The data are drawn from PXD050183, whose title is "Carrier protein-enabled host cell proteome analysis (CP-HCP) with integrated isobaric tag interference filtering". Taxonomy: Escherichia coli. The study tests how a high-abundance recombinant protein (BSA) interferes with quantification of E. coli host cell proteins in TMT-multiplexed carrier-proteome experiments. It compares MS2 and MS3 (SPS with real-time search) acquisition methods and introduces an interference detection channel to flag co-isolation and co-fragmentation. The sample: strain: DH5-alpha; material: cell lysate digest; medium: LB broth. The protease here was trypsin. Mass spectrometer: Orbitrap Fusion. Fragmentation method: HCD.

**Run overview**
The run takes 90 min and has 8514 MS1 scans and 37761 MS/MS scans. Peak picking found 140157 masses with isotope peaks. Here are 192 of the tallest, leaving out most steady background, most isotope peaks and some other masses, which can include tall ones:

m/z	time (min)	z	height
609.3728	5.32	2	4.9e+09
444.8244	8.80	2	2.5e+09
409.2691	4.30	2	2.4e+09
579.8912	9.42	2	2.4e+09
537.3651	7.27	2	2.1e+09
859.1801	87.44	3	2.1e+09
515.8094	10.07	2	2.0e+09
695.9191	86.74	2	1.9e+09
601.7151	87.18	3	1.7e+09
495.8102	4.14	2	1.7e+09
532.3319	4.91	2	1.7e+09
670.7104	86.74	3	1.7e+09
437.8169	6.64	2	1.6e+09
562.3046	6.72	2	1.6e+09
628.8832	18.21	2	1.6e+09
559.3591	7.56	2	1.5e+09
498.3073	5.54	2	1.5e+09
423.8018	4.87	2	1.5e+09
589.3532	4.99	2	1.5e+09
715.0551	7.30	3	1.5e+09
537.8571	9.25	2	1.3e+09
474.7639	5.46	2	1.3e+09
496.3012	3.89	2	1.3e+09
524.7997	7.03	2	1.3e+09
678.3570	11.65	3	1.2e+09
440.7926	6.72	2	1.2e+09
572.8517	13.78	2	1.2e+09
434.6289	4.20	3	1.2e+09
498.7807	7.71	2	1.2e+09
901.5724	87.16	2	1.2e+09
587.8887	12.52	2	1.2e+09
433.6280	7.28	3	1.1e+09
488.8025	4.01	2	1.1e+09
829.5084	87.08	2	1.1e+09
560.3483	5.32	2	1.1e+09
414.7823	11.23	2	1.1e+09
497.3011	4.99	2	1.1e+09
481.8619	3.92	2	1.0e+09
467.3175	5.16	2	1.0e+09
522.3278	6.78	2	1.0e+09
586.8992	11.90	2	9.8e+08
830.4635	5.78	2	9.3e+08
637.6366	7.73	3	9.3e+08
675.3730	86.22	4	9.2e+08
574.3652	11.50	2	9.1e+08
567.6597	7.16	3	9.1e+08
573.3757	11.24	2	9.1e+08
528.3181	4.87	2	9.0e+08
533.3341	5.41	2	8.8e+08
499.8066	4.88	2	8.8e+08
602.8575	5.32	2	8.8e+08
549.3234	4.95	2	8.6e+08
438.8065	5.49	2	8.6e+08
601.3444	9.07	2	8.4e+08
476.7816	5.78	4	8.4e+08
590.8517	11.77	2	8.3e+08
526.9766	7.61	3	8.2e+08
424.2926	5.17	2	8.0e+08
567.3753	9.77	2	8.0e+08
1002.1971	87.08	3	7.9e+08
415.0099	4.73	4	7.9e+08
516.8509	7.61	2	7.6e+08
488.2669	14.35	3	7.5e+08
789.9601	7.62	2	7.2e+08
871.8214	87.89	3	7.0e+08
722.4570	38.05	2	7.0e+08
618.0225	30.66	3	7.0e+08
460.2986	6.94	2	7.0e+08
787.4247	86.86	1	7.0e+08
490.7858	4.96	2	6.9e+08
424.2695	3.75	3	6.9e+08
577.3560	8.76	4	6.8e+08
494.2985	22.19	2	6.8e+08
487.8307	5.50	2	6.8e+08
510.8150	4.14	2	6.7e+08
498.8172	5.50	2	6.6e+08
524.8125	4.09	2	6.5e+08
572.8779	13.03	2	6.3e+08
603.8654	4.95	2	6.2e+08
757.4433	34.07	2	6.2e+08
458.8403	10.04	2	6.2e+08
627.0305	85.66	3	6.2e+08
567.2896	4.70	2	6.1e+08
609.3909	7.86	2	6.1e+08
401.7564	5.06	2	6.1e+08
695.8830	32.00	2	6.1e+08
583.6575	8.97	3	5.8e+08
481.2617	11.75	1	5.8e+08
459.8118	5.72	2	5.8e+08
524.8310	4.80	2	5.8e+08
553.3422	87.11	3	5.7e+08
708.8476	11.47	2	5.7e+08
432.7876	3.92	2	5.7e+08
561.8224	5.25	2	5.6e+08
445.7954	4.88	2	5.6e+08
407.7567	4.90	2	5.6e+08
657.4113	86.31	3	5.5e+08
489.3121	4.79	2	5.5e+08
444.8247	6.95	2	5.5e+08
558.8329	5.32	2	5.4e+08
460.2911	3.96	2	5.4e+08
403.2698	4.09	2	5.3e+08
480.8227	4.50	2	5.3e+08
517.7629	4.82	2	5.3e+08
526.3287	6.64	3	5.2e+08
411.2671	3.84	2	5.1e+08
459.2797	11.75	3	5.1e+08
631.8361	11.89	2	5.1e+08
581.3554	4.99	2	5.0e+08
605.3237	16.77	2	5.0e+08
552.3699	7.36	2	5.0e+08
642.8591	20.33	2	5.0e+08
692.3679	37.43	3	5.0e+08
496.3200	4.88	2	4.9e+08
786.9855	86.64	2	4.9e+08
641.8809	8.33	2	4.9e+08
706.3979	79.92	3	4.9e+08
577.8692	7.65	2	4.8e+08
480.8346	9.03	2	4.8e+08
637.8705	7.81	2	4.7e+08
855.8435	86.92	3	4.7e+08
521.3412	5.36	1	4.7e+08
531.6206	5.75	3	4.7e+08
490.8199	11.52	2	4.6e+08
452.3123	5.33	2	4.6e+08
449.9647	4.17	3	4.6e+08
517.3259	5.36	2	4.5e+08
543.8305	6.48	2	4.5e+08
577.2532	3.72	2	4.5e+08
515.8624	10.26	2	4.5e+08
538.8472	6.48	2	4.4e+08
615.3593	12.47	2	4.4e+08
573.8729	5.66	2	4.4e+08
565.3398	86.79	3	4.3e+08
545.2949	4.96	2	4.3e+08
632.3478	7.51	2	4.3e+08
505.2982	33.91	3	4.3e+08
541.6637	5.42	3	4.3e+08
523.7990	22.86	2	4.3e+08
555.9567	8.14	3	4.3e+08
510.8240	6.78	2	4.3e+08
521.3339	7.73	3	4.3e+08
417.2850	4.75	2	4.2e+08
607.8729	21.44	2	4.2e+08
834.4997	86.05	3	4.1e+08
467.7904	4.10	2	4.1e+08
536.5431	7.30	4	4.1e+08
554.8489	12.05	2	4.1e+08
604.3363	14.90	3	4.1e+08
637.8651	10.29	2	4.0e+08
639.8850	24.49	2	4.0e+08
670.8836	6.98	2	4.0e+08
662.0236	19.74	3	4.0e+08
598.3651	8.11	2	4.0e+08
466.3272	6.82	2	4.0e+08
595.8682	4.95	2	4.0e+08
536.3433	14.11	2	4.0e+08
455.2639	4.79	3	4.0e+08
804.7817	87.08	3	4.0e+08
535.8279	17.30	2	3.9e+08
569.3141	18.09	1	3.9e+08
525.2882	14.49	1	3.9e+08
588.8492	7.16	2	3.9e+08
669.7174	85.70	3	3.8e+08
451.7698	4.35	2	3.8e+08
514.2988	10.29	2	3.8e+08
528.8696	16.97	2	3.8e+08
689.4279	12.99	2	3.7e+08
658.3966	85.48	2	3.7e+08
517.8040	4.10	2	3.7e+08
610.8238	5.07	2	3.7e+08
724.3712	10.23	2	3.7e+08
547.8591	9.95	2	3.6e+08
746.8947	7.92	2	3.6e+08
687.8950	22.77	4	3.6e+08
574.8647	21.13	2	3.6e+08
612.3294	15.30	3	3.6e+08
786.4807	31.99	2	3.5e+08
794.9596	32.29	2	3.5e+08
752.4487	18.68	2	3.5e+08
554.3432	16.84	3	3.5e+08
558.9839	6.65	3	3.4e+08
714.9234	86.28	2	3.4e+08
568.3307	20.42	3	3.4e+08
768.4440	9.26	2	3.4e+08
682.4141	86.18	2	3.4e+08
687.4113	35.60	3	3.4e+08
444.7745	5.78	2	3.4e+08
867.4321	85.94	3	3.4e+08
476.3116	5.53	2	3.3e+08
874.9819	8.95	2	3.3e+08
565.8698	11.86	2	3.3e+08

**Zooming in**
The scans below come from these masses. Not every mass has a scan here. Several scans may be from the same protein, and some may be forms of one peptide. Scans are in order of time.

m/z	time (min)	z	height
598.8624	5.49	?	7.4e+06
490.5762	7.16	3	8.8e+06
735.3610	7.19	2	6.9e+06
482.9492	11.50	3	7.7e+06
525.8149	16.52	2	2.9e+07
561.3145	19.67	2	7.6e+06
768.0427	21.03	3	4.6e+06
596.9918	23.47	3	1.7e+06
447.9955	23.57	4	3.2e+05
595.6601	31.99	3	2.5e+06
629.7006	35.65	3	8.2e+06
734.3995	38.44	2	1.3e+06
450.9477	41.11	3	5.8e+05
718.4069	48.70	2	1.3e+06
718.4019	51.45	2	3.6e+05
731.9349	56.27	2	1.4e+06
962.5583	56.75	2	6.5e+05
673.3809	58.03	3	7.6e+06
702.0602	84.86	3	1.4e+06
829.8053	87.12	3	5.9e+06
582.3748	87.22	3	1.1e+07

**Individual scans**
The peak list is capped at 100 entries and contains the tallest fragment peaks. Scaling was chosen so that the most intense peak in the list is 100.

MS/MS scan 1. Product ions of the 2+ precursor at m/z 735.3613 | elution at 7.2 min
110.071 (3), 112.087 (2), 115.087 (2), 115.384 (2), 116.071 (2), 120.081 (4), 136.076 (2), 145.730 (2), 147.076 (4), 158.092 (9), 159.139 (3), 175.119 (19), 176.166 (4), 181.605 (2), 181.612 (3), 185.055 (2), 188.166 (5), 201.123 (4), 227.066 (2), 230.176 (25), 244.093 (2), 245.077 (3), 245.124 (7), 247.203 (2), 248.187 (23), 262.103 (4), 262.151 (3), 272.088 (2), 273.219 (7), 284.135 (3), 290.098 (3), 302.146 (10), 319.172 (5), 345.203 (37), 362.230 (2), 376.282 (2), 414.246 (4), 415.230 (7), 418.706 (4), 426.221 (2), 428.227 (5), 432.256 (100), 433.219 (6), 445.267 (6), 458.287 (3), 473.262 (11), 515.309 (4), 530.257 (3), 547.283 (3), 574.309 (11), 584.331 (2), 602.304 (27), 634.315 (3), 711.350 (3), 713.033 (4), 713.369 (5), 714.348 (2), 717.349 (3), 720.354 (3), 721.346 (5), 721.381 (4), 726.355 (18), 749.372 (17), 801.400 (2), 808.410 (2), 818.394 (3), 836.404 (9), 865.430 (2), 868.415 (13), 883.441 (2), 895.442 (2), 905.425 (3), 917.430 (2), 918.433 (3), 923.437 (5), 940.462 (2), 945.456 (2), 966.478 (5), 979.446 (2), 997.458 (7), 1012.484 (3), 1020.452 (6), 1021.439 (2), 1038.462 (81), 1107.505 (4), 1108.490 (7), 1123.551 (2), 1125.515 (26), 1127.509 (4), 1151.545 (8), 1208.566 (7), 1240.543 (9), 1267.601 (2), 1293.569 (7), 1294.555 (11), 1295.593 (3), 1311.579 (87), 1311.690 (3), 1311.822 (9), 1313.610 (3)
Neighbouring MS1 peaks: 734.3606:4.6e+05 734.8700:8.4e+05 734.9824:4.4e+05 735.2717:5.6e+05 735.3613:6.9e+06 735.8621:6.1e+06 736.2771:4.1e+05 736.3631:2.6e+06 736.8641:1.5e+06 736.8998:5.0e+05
ID: (tmt)-DQEFSSDLGSR (99%)
From: Aminopeptidase N (pepN, P04825)
What each peak is: y4 (432.26); b7 (1038.46); b3 (602.30); y10 (1125.52); y1 (175.12); parent-H2O 2+ (726.36); b4 (749.37); y8 (868.42); b2 (473.26); a3 (574.31); y3-NH3 (302.15); y1-NH3 (158.09); b5 (836.40); b8 (1151.55); y10-NH3 (1108.49); b9 (1208.57); y9 (997.46); y4-NH3 (415.23); y2-NH3 (245.12); b7-H2O (1020.45); a2 (445.27); y3 (319.17); y7 (721.35); b6 (923.44); y4-H2O (414.25); y10-H2O (1107.51); imm(F) (120.08); y6 (634.32); b5-H2O (818.39); y5 (547.28); b10 (1295.59); SSD internal (290.10); b6-H2O (905.43); y2 (262.15); y5-NH3 (530.26); y9-H2O (979.45); a6 (895.44); a10 (1267.60); imm(R-NH3) (112.09); SSD-H2O internal (272.09); a8 (1123.55); b7-NH3 (1021.44)

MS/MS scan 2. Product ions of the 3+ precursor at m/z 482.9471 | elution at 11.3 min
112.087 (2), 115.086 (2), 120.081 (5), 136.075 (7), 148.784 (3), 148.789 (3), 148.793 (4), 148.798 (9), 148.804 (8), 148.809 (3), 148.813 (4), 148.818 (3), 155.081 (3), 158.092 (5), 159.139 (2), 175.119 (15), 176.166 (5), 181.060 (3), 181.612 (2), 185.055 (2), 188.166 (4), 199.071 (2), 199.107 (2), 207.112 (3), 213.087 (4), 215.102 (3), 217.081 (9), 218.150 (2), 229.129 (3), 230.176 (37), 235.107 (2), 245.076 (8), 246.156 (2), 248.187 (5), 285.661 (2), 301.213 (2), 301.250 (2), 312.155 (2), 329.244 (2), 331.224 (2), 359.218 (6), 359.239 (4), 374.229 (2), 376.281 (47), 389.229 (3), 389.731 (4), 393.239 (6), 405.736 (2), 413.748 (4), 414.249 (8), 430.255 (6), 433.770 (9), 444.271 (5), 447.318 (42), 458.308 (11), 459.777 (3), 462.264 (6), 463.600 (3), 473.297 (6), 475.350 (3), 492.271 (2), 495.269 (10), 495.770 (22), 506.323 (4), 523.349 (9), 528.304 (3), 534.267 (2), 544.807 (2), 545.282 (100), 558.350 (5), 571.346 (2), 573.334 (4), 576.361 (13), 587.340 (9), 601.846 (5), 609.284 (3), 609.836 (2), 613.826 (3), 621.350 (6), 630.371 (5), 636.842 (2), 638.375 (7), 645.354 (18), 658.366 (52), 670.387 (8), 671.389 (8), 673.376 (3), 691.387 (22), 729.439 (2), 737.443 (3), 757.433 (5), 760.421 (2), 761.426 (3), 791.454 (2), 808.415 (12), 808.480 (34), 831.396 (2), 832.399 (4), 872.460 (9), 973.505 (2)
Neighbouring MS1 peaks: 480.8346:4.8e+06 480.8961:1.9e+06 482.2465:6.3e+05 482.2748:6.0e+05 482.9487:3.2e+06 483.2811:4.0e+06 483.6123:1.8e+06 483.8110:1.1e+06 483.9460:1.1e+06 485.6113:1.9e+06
ID: (tmt)-YLDRPDVLAR (99%)
From: Aminopeptidase N (pepN, P04825)
What each peak is: y7-H2O (808.48); y1 (175.12); y4 (458.31); b6 2+ (495.27); y6 (670.39); imm(Y) (136.08); b3 (621.35); y1-NH3 (158.09); y3 (359.24); y5 (573.33); y7 2+ (413.75); b4 2+ (389.23); y2-NH3 (229.13); imm(R-NH3) (112.09); b4-NH3 (760.42); y2 (246.16)

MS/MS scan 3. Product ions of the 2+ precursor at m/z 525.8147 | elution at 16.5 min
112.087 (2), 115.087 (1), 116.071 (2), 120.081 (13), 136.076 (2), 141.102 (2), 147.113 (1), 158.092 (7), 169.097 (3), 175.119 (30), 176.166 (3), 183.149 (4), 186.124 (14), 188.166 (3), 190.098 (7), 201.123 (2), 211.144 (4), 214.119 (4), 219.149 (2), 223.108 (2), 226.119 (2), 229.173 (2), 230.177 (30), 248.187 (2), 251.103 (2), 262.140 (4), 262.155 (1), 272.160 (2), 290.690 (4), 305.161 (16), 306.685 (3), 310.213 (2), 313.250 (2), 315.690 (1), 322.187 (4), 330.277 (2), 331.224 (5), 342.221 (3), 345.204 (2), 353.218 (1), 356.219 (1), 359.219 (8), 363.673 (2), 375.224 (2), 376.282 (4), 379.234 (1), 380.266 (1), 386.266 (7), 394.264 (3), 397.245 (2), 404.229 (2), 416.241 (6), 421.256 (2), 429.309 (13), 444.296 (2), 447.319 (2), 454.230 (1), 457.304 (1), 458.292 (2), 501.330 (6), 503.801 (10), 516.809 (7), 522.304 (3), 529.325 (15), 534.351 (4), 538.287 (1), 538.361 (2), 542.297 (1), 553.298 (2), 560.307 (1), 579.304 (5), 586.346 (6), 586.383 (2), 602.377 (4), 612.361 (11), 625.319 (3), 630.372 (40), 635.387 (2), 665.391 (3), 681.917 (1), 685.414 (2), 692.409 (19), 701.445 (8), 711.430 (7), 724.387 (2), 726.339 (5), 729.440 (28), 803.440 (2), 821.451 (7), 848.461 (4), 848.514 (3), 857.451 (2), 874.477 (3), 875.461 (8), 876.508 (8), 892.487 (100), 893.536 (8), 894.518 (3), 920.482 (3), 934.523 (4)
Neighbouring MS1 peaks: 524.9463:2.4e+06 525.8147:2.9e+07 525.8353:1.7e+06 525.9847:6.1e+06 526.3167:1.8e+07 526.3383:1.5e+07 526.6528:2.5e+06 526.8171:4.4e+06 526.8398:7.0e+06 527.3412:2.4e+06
ID: (tmt)-EGLTVFR (95%)
From: Aminopeptidase N (pepN, P04825)
What each peak is: b4 (630.37); y1 (175.12); b5 (729.44); y6 (692.41); y2-NH3 (305.16); b3 (529.33); imm(F) (120.08); b4-H2O (612.36); a5 (701.45); b1 (359.22); b6 (876.51); parent-H2O 2+ (516.81); y1-NH3 (158.09); b5-H2O (711.43); b2 (416.24); a3 (501.33); a1 (331.22); a4 (602.38); y2 (322.19); a6 (848.51); y4 (522.30); y3 (421.26); y3-NH3 (404.23); y5 (635.39); imm(R-NH3) (112.09); GLT internal (272.16)

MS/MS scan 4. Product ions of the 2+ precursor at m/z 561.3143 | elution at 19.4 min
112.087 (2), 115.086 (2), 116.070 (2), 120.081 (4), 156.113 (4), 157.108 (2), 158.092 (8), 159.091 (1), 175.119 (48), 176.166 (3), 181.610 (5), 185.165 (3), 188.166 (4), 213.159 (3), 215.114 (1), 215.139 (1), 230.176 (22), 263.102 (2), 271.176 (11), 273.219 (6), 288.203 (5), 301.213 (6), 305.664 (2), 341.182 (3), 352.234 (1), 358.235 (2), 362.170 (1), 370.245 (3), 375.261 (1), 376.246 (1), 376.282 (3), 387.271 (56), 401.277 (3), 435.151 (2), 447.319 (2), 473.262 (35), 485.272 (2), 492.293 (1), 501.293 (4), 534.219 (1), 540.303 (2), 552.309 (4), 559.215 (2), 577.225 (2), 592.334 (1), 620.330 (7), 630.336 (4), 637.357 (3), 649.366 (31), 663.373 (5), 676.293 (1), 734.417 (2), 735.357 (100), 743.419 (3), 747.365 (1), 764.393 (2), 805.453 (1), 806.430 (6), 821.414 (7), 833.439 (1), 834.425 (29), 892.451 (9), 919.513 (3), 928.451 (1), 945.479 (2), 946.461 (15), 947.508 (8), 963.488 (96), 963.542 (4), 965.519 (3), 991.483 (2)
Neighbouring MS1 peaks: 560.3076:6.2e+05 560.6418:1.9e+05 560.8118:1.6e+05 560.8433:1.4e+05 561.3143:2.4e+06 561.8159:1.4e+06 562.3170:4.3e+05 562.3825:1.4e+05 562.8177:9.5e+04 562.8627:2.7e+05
ID: (tmt)-AGDFDVLR (99%)
From: Aminopeptidase N (pepN, P04825)
What each peak is: b5 (735.36); y3 (387.27); y1 (175.12); b3 (473.26); y5 (649.37); b6 (834.43); y2-NH3 (271.18); b7 (947.51); y1-NH3 (158.09); b4 (620.33); y7 (821.41); a6 (806.43); y2 (288.20); imm(F) (120.08); parent-H2O 2+ (552.31); a7 (919.51); y3-NH3 (370.25); VL internal (213.16); VL-CO internal (185.17); DF internal (263.10); b2 (358.24); y4-NH3 (485.27); GDFD internal (435.15); imm(R-NH3) (112.09); y1-H2O (157.11); y6 (764.39); y6-NH3 (747.37); a4 (592.33); FDV internal (362.17)

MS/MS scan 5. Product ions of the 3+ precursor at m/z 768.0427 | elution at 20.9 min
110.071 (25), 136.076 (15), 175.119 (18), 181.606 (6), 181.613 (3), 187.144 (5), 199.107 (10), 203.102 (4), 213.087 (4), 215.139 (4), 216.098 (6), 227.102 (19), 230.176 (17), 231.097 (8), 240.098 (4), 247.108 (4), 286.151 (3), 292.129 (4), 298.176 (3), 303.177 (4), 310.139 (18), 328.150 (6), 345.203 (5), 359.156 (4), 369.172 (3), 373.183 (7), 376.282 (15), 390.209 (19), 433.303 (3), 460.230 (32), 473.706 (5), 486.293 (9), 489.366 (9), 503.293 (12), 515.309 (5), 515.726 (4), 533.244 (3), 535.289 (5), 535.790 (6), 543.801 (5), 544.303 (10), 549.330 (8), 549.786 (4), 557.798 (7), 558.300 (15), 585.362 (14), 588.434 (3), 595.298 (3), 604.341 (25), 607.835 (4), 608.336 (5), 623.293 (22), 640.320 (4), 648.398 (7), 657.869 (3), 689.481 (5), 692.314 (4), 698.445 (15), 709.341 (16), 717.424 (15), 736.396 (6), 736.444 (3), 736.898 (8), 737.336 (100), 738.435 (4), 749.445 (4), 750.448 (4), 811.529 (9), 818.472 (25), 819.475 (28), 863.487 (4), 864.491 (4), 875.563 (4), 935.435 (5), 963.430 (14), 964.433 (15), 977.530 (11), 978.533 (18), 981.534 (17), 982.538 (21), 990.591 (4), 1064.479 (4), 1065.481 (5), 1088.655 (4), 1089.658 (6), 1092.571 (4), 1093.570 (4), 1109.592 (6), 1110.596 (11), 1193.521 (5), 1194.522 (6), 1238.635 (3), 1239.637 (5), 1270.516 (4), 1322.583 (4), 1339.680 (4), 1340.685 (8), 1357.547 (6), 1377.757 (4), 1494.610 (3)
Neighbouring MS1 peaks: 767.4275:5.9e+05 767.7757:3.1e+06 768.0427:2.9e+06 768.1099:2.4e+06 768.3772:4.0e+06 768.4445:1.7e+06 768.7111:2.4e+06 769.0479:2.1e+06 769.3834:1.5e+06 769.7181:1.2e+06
ID: (tmt)-DDYNPETEQYTLTISQR (99%)
From: Aminopeptidase N (pepN, P04825)
What each peak is: b4 (737.34); y7 (818.47); y5 (604.34); b3 (623.29); y3 (390.21); PET-H2O internal (310.14); y1 (175.12); y8 (981.53); b6 isotope (964.43); y6 (717.42); imm(Y) (136.08); b6 (963.43); y4 (503.29); y3-NH3 (373.18); b8 isotope (1194.52); y9 (1109.59); PET internal (328.15); a6 (935.44); b8 (1193.52); TEQ internal (359.16); y11 (1339.68); y9-NH3 isotope (1093.57); y2 (303.18); b7 (1064.48); y9-NH3 (1092.57); y2-NH3 (286.15); a3 (595.30); y10 (1238.64)

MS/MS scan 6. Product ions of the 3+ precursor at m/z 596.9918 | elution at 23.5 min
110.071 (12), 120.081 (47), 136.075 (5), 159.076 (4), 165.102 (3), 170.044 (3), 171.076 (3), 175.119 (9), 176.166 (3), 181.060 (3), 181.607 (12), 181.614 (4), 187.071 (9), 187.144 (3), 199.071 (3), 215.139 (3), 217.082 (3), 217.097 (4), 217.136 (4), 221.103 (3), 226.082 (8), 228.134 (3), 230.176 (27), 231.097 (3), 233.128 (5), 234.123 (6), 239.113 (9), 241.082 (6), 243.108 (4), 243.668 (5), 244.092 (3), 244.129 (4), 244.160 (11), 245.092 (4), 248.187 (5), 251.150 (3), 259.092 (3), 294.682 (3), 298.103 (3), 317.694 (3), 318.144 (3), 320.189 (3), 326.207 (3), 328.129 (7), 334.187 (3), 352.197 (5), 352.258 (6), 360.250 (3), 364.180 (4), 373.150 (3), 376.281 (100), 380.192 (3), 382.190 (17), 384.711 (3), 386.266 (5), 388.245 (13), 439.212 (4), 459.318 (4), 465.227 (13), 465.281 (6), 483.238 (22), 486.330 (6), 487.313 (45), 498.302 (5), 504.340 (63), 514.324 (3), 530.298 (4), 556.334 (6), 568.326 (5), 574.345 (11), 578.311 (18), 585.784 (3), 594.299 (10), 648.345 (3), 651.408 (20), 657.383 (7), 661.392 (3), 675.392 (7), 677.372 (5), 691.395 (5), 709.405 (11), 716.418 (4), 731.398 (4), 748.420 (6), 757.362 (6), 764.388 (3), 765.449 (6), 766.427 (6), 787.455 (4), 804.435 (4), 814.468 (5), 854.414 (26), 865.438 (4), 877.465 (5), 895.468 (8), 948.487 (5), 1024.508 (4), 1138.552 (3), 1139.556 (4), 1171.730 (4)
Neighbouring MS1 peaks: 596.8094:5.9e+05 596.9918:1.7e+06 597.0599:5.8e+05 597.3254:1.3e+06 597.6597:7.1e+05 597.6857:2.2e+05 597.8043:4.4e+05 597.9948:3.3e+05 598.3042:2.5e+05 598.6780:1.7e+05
ID: MIHTLLGEENFQK(tmt) (99%)
From: Aminopeptidase N (pepN, P04825)
What each peak is: y1 (376.28); y2 (504.34); imm(F) (120.08); y2-NH3 (487.31); b4 (483.24); y3 (651.41); b5-H2O (578.31); b3 (382.19); b4-H2O (465.23); imm(H) (110.07); b6 (709.41); y2-NH3 2+ (244.16); HT internal (239.11); GE internal (187.07); EN-H2O internal (226.08); b8 (895.47); y4 (765.45); EE-H2O internal (241.08); b7 (766.43); IHTL internal (465.28); b7-H2O (748.42); b8-H2O (877.47); IHT internal (352.20); b6-H2O (691.40); b9 (1024.51); b3-H2O (364.18); a2 (217.14); GE-CO internal (159.08); b10 isotope (1139.56); TL-CO internal (187.14); HT-H2O internal (221.10); TL internal (215.14); IHT-H2O internal (334.19); y3 2+ (326.21); b10 (1138.55); EN internal (244.09); EE internal (259.09); IH internal (251.15); y3-NH3 2+ (317.69); EE-CO internal (231.10)

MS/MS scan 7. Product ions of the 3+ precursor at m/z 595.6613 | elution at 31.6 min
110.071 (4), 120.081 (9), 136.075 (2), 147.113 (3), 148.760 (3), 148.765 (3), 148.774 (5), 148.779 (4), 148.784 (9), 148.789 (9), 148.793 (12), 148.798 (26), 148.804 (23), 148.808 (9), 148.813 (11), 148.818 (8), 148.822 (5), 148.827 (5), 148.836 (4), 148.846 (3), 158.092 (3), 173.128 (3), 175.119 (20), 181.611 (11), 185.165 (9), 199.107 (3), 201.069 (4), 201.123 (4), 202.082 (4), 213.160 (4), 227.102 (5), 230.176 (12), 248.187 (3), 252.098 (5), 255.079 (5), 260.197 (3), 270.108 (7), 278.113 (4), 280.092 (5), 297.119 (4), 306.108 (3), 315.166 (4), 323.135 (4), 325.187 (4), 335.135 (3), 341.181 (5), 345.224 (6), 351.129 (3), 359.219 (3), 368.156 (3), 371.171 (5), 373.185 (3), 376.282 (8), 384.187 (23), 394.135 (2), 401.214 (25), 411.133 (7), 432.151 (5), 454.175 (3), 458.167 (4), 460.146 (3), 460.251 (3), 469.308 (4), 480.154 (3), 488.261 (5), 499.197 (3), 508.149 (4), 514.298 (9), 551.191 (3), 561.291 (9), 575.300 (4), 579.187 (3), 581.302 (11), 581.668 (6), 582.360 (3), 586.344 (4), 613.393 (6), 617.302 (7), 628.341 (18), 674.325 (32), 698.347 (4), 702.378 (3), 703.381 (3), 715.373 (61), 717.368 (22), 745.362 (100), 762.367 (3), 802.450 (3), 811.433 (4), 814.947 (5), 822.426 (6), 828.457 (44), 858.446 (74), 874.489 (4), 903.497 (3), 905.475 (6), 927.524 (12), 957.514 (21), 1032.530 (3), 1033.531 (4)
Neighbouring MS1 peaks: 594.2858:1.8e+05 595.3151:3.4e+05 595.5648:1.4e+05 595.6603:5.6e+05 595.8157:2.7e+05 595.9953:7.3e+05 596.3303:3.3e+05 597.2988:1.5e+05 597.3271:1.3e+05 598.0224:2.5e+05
ID: (tmt)-EEEGALVISNLPER (99%)
From: Aminopeptidase N (pepN, P04825)
What each peak is: b5 (745.36); b6 (858.45); y6 (715.37); y7 (828.46); b4 (674.33); y3 (401.21); y3-NH3 (384.19); a5 (717.37); b7 (957.51); y1 (175.12); y5 (628.34); y8 (927.52); y4 (514.30); LV-CO internal (185.17); b3 (617.30); b2 (488.26); PE internal (227.10); IS internal (201.12); y7-NH3 (811.43); ISN internal (315.17); LV internal (213.16); y6-NH3 (698.35); SN internal (202.08); NLP internal (325.19); b1 (359.22); IS-CO internal (173.13); y1-NH3 (158.09); a2 (460.25); PE-CO internal (199.11)

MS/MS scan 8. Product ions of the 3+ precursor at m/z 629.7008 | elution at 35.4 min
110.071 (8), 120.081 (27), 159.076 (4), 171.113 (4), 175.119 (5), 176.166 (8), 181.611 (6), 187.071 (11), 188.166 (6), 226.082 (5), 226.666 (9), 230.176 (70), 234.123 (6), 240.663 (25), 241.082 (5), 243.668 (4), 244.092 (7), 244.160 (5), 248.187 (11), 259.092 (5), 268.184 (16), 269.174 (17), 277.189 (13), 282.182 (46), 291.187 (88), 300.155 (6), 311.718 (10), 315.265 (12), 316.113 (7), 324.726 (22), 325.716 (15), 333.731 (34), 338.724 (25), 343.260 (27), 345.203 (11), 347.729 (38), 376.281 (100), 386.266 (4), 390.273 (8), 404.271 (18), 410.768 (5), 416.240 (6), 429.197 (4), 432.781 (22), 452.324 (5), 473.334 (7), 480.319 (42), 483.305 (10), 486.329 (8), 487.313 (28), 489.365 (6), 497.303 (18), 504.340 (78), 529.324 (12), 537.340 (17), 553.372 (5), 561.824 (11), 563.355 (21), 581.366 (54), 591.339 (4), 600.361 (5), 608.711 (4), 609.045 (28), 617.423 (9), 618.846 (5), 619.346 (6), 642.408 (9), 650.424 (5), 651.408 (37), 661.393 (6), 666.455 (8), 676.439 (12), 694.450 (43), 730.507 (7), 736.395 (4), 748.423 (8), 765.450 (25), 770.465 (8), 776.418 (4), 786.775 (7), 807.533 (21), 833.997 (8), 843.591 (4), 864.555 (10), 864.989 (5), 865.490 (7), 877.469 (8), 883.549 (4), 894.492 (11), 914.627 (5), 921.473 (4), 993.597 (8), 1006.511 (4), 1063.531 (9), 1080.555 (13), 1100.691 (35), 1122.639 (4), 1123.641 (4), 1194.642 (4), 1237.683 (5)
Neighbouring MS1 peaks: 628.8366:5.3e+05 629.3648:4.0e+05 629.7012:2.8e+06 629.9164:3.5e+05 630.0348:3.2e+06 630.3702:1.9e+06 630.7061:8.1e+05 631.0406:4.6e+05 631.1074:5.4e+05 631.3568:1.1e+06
Against scan 6, this peptide measures about 98.13 Da heavier. Recurring here: scan 6's y1, y2, y3 and y4. Moved by the same mass: that scan's b3 to 480.32 (b2 here), b4 to 581.37 (b3 here), b6 to 807.53 (b5 here), b7 to 864.56 (b6 here), b8 to 993.60 (b7 here).
ID: (tmt)-IHTLLGEENFQK(tmt) (99%)
From: Aminopeptidase N (pepN, P04825)
What each peak is: y1 (376.28); b3 2+ (291.19); y2 (504.34); b3 (581.37); b3-H2O 2+ (282.18); b4 (694.45); b2 (480.32); b4 2+ (347.73); y3 (651.41); y2-NH3 (487.31); b1 (343.26); imm(F) (120.08); y4 (765.45); b2 2+ (240.66); b4-H2O 2+ (338.72); b6 2+ (432.78); b3-H2O (563.36); b5 (807.53); b7 2+ (497.30); b5 2+ (404.27); y7 (1080.56); a1 (315.27); b4-H2O (676.44); b8 2+ (561.82); y5 (894.49); GE internal (187.07); b6 (864.56); y7-NH3 (1063.53); y5-NH3 (877.47); y2-H2O (486.33); b7 (993.60); imm(H) (110.07); y4-NH3 (748.42); a4 (666.46); EN internal (244.09); GEE internal (316.11); b9 2+ isotope (619.35); LGE internal (300.16); EE internal (259.09); a3 (553.37); b9 2+ (618.85); y2-NH3 2+ (244.16); a2 (452.32); EN-H2O internal (226.08); EE-H2O internal (241.08); b8 isotope (1123.64); LGEE internal (429.20); LG internal (171.11); GE-CO internal (159.08); b8 (1122.64); y6-NH3 (1006.51)

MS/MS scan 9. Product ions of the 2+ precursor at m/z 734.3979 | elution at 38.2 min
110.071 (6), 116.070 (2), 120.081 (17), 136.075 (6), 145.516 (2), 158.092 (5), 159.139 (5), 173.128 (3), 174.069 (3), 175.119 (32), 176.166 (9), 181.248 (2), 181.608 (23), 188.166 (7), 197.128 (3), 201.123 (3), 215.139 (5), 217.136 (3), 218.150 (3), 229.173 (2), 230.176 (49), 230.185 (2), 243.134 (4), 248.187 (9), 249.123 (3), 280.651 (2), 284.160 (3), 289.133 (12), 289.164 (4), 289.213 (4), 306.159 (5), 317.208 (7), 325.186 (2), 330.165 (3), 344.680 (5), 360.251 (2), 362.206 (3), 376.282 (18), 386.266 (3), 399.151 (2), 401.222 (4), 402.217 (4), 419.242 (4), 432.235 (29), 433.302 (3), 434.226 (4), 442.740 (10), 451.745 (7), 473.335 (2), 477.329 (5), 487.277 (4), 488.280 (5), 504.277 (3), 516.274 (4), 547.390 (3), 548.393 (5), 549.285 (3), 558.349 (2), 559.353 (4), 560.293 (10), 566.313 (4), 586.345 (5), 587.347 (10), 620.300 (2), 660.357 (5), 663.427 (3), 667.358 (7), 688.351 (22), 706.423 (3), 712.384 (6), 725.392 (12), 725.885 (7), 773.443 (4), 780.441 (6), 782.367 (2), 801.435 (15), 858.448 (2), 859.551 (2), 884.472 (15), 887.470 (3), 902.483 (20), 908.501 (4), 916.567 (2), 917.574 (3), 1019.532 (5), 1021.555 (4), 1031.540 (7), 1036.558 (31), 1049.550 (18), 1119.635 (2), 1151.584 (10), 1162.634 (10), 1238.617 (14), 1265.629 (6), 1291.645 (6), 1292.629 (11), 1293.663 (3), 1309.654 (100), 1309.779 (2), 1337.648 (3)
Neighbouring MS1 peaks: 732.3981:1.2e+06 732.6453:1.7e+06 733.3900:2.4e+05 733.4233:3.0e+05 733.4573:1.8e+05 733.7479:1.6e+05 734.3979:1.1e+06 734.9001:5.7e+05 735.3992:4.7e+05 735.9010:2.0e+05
ID: (tmt)-SDQQLTFLMR (99%)
From: Aminopeptidase N (pepN, P04825)
What each peak is: y1 (175.12); y8 (1036.56); b2 (432.24); b4 (688.35); b6 (902.48); b7 (1049.55); imm(F) (120.08); b5 (801.44); b6-H2O (884.47); y2-NH3 (289.13); parent-H2O 2+ (725.39); b3 (560.29); b8 (1162.63); y9 (1151.58); b7-H2O (1031.54); parent-NH3 2+ (725.89); b1 (317.21); y5 (667.36); y6 (780.44); y2 (306.16); LT internal (215.14); y8-NH3 (1019.53); y1-NH3 (158.09); y7 (908.50); y3-NH3 (402.22); y3 (419.24); a7 (1021.56); y4 (566.31); b9 (1293.66); LT-H2O internal (197.13); LTF internal (362.21); y4-NH3 (549.29); TF internal (249.12)

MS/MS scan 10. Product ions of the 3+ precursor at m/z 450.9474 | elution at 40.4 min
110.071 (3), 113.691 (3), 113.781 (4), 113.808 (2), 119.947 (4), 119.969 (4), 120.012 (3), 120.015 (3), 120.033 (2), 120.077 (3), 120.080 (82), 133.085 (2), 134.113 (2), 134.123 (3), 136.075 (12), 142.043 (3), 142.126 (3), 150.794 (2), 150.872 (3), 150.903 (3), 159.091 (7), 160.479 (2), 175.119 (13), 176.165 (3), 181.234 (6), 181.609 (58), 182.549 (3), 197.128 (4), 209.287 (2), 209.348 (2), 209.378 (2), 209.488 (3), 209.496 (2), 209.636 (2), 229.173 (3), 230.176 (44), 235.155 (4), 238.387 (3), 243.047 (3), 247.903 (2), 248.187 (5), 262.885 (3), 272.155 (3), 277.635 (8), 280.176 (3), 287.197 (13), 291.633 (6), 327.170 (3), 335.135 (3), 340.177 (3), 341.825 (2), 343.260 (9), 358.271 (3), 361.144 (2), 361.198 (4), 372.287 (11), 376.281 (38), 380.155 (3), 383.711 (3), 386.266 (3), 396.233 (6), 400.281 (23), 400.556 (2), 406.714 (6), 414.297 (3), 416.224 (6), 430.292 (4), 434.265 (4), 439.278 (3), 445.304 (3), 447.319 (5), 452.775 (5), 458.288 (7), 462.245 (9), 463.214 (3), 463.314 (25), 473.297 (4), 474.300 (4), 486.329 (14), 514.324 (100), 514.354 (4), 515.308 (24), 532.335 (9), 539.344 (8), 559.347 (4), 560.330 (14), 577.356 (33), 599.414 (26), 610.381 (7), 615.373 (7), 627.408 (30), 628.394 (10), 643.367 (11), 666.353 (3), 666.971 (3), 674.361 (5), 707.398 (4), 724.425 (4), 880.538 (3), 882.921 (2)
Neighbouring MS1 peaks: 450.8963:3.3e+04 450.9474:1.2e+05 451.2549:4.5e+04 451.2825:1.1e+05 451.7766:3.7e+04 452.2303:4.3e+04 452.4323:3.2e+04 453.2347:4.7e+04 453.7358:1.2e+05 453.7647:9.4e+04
ID: (tmt)-GLNIFNSK(tmt) (99%)
From: Aminopeptidase N (pepN, P04825)
What each peak is: b3 (514.32); imm(F) (120.08); y1 (376.28); y3 (577.36); b4 (627.41); a4 (599.41); y2 (463.31); b2 (400.28); a3 (486.33); y3-NH3 (560.33); b1 (287.20); a2 (372.29); b4-NH3 (610.38); y3-H2O (559.35); y4 (724.43); y4-NH3 (707.40); y1-H2O (358.27); y3-H2O 2+ (280.18); y2-H2O (445.30)

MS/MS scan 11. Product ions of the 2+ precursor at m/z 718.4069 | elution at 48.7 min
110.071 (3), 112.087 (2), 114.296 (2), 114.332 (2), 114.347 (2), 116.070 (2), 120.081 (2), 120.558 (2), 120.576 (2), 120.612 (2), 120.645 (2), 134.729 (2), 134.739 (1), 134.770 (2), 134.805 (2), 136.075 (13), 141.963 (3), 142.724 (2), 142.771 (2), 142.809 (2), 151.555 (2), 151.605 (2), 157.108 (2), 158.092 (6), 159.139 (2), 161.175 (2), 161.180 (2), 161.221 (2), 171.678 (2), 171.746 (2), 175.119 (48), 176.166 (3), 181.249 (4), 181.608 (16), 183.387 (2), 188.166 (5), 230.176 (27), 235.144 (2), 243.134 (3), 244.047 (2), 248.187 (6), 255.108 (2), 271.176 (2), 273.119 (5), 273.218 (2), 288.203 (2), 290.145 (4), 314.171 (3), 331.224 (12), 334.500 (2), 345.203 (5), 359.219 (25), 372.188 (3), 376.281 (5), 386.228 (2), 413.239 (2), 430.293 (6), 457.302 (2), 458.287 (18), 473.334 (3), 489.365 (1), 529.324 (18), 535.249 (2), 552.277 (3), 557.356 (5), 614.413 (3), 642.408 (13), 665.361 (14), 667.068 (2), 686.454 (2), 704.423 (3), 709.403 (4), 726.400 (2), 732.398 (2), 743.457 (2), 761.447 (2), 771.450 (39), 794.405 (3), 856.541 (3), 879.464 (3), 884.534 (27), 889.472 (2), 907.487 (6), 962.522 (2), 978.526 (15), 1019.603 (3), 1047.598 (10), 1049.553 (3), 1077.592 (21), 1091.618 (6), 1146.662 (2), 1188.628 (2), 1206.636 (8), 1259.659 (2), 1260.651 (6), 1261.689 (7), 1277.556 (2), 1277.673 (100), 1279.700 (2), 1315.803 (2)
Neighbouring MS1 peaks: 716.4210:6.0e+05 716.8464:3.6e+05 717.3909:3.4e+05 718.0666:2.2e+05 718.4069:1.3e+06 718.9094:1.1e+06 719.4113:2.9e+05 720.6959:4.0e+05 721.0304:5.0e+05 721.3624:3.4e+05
ID: (tmt)-EVALELYVDR (99%)
From: Aminopeptidase N (pepN, P04825)
What each peak is: y1 (175.12); b5 (771.45); b6 (884.53); b1 (359.22); y9 (1077.59); b3 (529.32); b2 (458.29); y8 (978.53); y5 (665.36); b4 (642.41); imm(Y) (136.08); a1 (331.22); b7 (1047.60); b9 (1261.69); y7 (907.49); a2 (430.29); y1-NH3 (158.09); y2-NH3 (273.12); parent-H2O 2+ (709.40); y2 (290.15); LE internal (243.13); y3-NH3 (372.19); y4 (552.28); a6 (856.54); a7 (1019.60); ALE internal (314.17); y6 (794.41); b8 (1146.66); imm(R-NH3) (112.09); y4-NH3 (535.25); y1-H2O (157.11); y7-H2O (889.47); VALE internal (413.24)

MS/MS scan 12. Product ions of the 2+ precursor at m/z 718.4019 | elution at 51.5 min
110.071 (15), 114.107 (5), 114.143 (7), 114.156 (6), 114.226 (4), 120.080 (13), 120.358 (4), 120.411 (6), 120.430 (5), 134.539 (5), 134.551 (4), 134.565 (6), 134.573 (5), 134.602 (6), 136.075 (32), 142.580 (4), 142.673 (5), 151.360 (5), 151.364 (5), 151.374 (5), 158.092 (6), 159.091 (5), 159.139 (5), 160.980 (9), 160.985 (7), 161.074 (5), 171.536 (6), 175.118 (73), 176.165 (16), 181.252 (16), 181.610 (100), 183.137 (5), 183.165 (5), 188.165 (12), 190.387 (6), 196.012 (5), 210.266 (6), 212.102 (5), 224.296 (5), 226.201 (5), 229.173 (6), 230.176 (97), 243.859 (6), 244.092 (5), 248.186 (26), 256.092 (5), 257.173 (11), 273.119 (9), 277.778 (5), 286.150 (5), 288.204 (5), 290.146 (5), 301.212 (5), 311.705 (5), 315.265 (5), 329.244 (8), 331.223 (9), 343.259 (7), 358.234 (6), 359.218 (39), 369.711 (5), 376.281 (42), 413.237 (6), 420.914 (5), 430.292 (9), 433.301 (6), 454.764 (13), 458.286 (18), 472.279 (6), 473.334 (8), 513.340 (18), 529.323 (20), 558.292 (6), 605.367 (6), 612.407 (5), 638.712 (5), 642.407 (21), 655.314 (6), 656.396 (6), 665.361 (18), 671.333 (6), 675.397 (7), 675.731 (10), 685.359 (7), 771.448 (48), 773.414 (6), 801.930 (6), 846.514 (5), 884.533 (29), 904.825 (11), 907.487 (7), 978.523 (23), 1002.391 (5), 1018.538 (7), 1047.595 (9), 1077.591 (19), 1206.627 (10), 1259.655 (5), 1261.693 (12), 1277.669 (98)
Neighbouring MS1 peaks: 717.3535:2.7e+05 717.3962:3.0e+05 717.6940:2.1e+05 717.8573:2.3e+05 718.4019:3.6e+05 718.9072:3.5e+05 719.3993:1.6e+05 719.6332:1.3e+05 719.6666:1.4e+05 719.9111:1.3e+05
The same precursor as scan 11, but 3 min later. Shared peaks include scan 11's b7, b9, y1, y2, y5, y7, y8 and y9.
ID: (tmt)-EVALELYVDR (90%)
From: Aminopeptidase N (pepN, P04825)
What each peak is: y1 (175.12); b5 (771.45); b1 (359.22); imm(Y) (136.08); b6 (884.53); y8 (978.52); b4 (642.41); b3 (529.32); y9 (1077.59); y5 (665.36); b2 (458.29); b9 (1261.69); b7 (1047.60); a1 (331.22); a2 (430.29); y2-NH3 (273.12); y7 (907.49); y1-NH3 (158.09); y2 (290.15)

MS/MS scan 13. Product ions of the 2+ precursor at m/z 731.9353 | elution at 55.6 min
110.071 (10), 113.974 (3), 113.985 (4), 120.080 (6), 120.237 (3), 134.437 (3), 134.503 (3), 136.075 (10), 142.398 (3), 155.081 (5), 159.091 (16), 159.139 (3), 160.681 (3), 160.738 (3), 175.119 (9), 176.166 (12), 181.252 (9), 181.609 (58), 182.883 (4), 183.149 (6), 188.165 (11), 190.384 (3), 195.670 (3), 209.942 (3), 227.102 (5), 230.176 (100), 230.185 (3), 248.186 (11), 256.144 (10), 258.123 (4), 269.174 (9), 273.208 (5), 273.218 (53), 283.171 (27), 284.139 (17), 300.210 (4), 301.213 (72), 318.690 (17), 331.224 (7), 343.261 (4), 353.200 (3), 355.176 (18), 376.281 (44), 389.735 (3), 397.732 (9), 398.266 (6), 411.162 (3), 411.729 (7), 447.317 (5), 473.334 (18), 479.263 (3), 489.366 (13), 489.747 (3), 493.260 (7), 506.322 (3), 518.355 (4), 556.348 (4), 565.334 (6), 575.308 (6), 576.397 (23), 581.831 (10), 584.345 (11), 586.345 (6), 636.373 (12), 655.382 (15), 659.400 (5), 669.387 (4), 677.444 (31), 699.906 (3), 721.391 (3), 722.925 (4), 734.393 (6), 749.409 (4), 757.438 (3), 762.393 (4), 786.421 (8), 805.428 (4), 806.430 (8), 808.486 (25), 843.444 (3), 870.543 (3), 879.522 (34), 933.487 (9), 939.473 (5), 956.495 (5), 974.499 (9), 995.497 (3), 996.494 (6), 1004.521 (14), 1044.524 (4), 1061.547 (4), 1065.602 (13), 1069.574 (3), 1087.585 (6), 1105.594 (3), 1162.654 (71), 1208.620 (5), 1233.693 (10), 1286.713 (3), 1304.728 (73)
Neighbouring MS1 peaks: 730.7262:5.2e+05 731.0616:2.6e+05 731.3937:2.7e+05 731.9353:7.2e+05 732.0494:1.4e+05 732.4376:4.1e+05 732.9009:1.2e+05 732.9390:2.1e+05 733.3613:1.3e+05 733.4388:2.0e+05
ID: (tmt)-APWAMTSLK(tmt) (99%)
From: Aminopeptidase N (pepN, P04825)
What each peak is: b1 (301.21); y8 (1162.65); a1 (273.22); y1 (376.28); y6 (879.52); y4 (677.44); y5 (808.49); y3 (576.40); imm(W) (159.09); b4 (655.38); y7 (1065.60); y2 (489.37); b3 (584.35); y8 2+ (581.83); b7 (974.50); b5 (786.42); b2 (398.27); b8 (1087.59); b7-H2O (956.50); parent-H2O 2+ (722.93); a3 (556.35); b8-H2O (1069.57)

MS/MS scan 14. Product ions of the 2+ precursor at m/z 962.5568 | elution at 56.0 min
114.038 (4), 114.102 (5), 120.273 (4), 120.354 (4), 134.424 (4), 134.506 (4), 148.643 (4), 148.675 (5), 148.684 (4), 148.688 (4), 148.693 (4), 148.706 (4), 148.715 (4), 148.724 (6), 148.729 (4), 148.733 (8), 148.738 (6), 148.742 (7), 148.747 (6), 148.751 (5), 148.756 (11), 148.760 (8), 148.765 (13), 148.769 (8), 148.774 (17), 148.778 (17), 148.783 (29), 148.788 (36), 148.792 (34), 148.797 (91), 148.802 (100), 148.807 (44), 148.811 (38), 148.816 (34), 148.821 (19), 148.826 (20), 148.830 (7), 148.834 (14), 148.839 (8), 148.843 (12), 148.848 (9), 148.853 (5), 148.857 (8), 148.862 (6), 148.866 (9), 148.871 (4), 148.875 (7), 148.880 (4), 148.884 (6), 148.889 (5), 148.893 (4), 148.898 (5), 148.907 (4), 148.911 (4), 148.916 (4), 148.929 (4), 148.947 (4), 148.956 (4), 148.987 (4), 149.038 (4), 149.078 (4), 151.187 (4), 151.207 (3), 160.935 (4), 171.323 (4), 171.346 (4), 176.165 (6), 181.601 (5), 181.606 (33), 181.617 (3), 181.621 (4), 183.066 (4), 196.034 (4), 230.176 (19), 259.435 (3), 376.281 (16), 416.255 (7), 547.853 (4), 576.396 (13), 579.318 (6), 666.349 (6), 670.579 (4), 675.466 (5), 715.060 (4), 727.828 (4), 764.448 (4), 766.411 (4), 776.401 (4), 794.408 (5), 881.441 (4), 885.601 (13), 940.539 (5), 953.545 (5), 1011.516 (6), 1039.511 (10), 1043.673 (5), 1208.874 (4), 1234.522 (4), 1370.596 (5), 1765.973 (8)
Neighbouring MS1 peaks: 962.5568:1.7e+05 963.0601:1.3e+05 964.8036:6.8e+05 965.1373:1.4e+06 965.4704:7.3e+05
ID: (tmt)-WYSQSGTPIVTVK(tmt) (90%)
From: Aminopeptidase N (pepN, P04825)
What each peak is: y1 (376.28); y3 (576.40); y6 (885.60); b7 (1039.51); b1 (416.26); b3 (666.35); a7 (1011.52); b2 (579.32); y8 (1043.67); y4 (675.47); b4 (794.41); parent-H2O 2+ (953.55); b4-H2O (776.40); a4 (766.41); b5 (881.44)

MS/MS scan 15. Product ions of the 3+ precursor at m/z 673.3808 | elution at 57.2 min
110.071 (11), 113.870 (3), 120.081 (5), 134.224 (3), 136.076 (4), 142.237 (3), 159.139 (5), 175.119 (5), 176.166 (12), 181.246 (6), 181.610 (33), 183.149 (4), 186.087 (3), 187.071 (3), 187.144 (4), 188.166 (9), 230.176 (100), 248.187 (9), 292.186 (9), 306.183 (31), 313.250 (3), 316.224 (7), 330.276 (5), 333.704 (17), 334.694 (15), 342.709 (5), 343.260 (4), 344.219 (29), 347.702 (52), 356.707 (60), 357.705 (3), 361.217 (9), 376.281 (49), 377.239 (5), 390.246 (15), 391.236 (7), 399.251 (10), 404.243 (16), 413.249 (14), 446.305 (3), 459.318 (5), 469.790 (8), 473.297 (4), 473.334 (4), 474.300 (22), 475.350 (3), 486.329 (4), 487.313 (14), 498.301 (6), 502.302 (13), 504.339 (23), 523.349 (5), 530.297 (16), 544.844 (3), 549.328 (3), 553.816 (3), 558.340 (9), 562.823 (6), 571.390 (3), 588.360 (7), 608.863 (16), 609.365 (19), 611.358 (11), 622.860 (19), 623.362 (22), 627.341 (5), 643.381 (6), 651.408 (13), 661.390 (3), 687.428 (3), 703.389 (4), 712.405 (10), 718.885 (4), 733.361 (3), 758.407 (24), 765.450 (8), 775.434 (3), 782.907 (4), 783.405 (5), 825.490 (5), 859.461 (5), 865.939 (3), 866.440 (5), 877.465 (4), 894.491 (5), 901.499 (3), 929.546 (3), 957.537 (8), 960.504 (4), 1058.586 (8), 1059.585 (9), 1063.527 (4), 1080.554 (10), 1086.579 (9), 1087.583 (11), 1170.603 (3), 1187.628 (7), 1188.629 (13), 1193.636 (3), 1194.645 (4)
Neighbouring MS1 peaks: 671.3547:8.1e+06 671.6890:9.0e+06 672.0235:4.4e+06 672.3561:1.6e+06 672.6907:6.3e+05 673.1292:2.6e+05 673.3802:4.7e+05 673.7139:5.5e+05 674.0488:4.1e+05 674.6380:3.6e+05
Compared with scan 6, this peptide measures about 229.17 Da heavier. Recurring here: that scan's y1, y2, y3 and y4. Shifted by that mass: scan 6's b3 to 611.36, b4 to 712.41.
ID: (tmt)-MIHTLLGEENFQK(tmt) (99%)
From: Aminopeptidase N (pepN, P04825)
What each peak is: b4 2+ (356.71); b4-H2O 2+ (347.70); y1 (376.28); b3 2+ (306.18); y2 (504.34); b2 (474.30); b5-H2O 2+ (404.24); y2-NH3 (487.31); b5 2+ (413.25); y3 (651.41); b3 (611.36); imm(H) (110.07); y7 (1080.55); b4 (712.41); b1 (361.22); b6 2+ (469.79); y4 (765.45); b7 2+ (498.30); b8 2+ (562.82); b5 (825.49); imm(F) (120.08); b9 2+ (627.34); y5 (894.49); y7-NH3 (1063.53); y8 isotope (1194.65); y5-NH3 (877.47); y2-H2O (486.33); b8-H2O 2+ (553.82); a2 (446.31); y8 (1193.64)

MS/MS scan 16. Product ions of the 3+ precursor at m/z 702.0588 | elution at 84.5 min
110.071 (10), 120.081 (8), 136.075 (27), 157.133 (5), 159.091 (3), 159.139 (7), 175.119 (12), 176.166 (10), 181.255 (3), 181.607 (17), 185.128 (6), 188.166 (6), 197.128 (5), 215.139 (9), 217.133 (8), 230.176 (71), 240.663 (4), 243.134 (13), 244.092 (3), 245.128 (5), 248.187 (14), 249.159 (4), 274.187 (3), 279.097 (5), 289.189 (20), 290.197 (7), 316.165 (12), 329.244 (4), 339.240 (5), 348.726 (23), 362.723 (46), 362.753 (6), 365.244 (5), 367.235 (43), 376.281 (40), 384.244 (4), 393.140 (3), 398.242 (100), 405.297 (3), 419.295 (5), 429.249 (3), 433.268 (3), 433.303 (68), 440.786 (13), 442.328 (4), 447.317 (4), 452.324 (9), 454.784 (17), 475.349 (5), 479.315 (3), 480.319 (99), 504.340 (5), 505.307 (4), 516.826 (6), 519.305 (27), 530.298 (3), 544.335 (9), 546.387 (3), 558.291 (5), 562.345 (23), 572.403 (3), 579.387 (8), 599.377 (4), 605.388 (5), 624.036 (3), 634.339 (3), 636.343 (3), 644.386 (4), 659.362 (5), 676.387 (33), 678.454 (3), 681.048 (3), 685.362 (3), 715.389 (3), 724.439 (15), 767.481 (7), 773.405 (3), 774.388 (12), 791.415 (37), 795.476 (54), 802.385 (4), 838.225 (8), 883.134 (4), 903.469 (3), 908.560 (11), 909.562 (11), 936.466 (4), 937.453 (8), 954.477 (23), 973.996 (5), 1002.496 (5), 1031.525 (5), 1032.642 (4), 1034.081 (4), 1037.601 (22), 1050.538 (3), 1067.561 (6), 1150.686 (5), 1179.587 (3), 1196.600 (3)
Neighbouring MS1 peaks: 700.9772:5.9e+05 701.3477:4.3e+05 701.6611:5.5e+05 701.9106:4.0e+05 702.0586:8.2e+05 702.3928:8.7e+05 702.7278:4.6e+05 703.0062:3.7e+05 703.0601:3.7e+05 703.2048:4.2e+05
ID: (tmt)-HIPFAIELYDNEGK(tmt) (99%)
From: Aminopeptidase N (pepN, P04825)
What each peak is: b5 2+ (398.24); b2 (480.32); y2 (433.30); b5 (795.48); b4 2+ (362.72); b1 (367.24); y1 (376.28); y5 (791.42); y4 (676.39); imm(Y) (136.08); b7 2+ (519.31); y6 (954.48); y3 (562.35); b7 (1037.60); b3 2+ (289.19); b6 2+ (454.78); b4 (724.44); IE internal (243.13); PFA internal (316.17); y5-NH3 (774.39); b6 isotope (909.56); b6 (908.56); imm(H) (110.07); a2 (452.32); y3-H2O (544.34); IE-CO internal (215.14); y6-NH3 (937.45); imm(F) (120.08); PF-CO internal (217.13); a5 (767.48); y7 (1067.56); AI internal (185.13); AI-CO internal (157.13); y4-NH3 (659.36); a1 (339.24); PF internal (245.13); YD internal (279.10); b8 (1150.69); y6-H2O (936.47); b2 2+ (240.66); y8-NH3 (1179.59); y5-H2O (773.41); YDN internal (393.14); IPFA internal (429.25); y8 (1196.60); y7-NH3 (1050.54); NE internal (244.09)

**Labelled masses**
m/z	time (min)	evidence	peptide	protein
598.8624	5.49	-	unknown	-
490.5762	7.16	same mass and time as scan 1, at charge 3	(tmt)-DQEFSSDLGSR	pepN
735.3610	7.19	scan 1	(tmt)-DQEFSSDLGSR	pepN
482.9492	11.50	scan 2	(tmt)-YLDRPDVLAR	pepN
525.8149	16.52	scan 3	(tmt)-EGLTVFR	pepN
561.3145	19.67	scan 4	(tmt)-AGDFDVLR	pepN
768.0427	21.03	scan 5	(tmt)-DDYNPETEQYTLTISQR	pepN
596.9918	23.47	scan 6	MIHTLLGEENFQK(tmt)	pepN
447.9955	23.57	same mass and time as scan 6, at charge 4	MIHTLLGEENFQK(tmt)	pepN
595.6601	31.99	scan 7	(tmt)-EEEGALVISNLPER	pepN
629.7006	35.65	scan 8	(tmt)-IHTLLGEENFQK(tmt)	pepN
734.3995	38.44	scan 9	(tmt)-SDQQLTFLMR	pepN
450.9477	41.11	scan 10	(tmt)-GLNIFNSK(tmt)	pepN
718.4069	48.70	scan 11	(tmt)-EVALELYVDR	pepN
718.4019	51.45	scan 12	(tmt)-EVALELYVDR	pepN
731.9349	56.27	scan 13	(tmt)-APWAMTSLK(tmt)	pepN
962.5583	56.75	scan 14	(tmt)-WYSQSGTPIVTVK(tmt)	pepN
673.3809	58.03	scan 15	(tmt)-MIHTLLGEENFQK(tmt)	pepN
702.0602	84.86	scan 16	(tmt)-HIPFAIELYDNEGK(tmt)	pepN
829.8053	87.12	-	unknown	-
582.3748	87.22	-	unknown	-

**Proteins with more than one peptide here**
- Scans 1, 2, 3, 4, 5, 6, 7, 8, 9, 10, 11, 12, 13, 14, 15 and 16: 14 peptides of Aminopeptidase N (pepN, P04825). These scans cover residues 76-89, 131-140, 191-198, 208-217, 223-231, 267-274, 320-337, 390-402, 439-468, 482-495 and 547-556 of its 870 residues.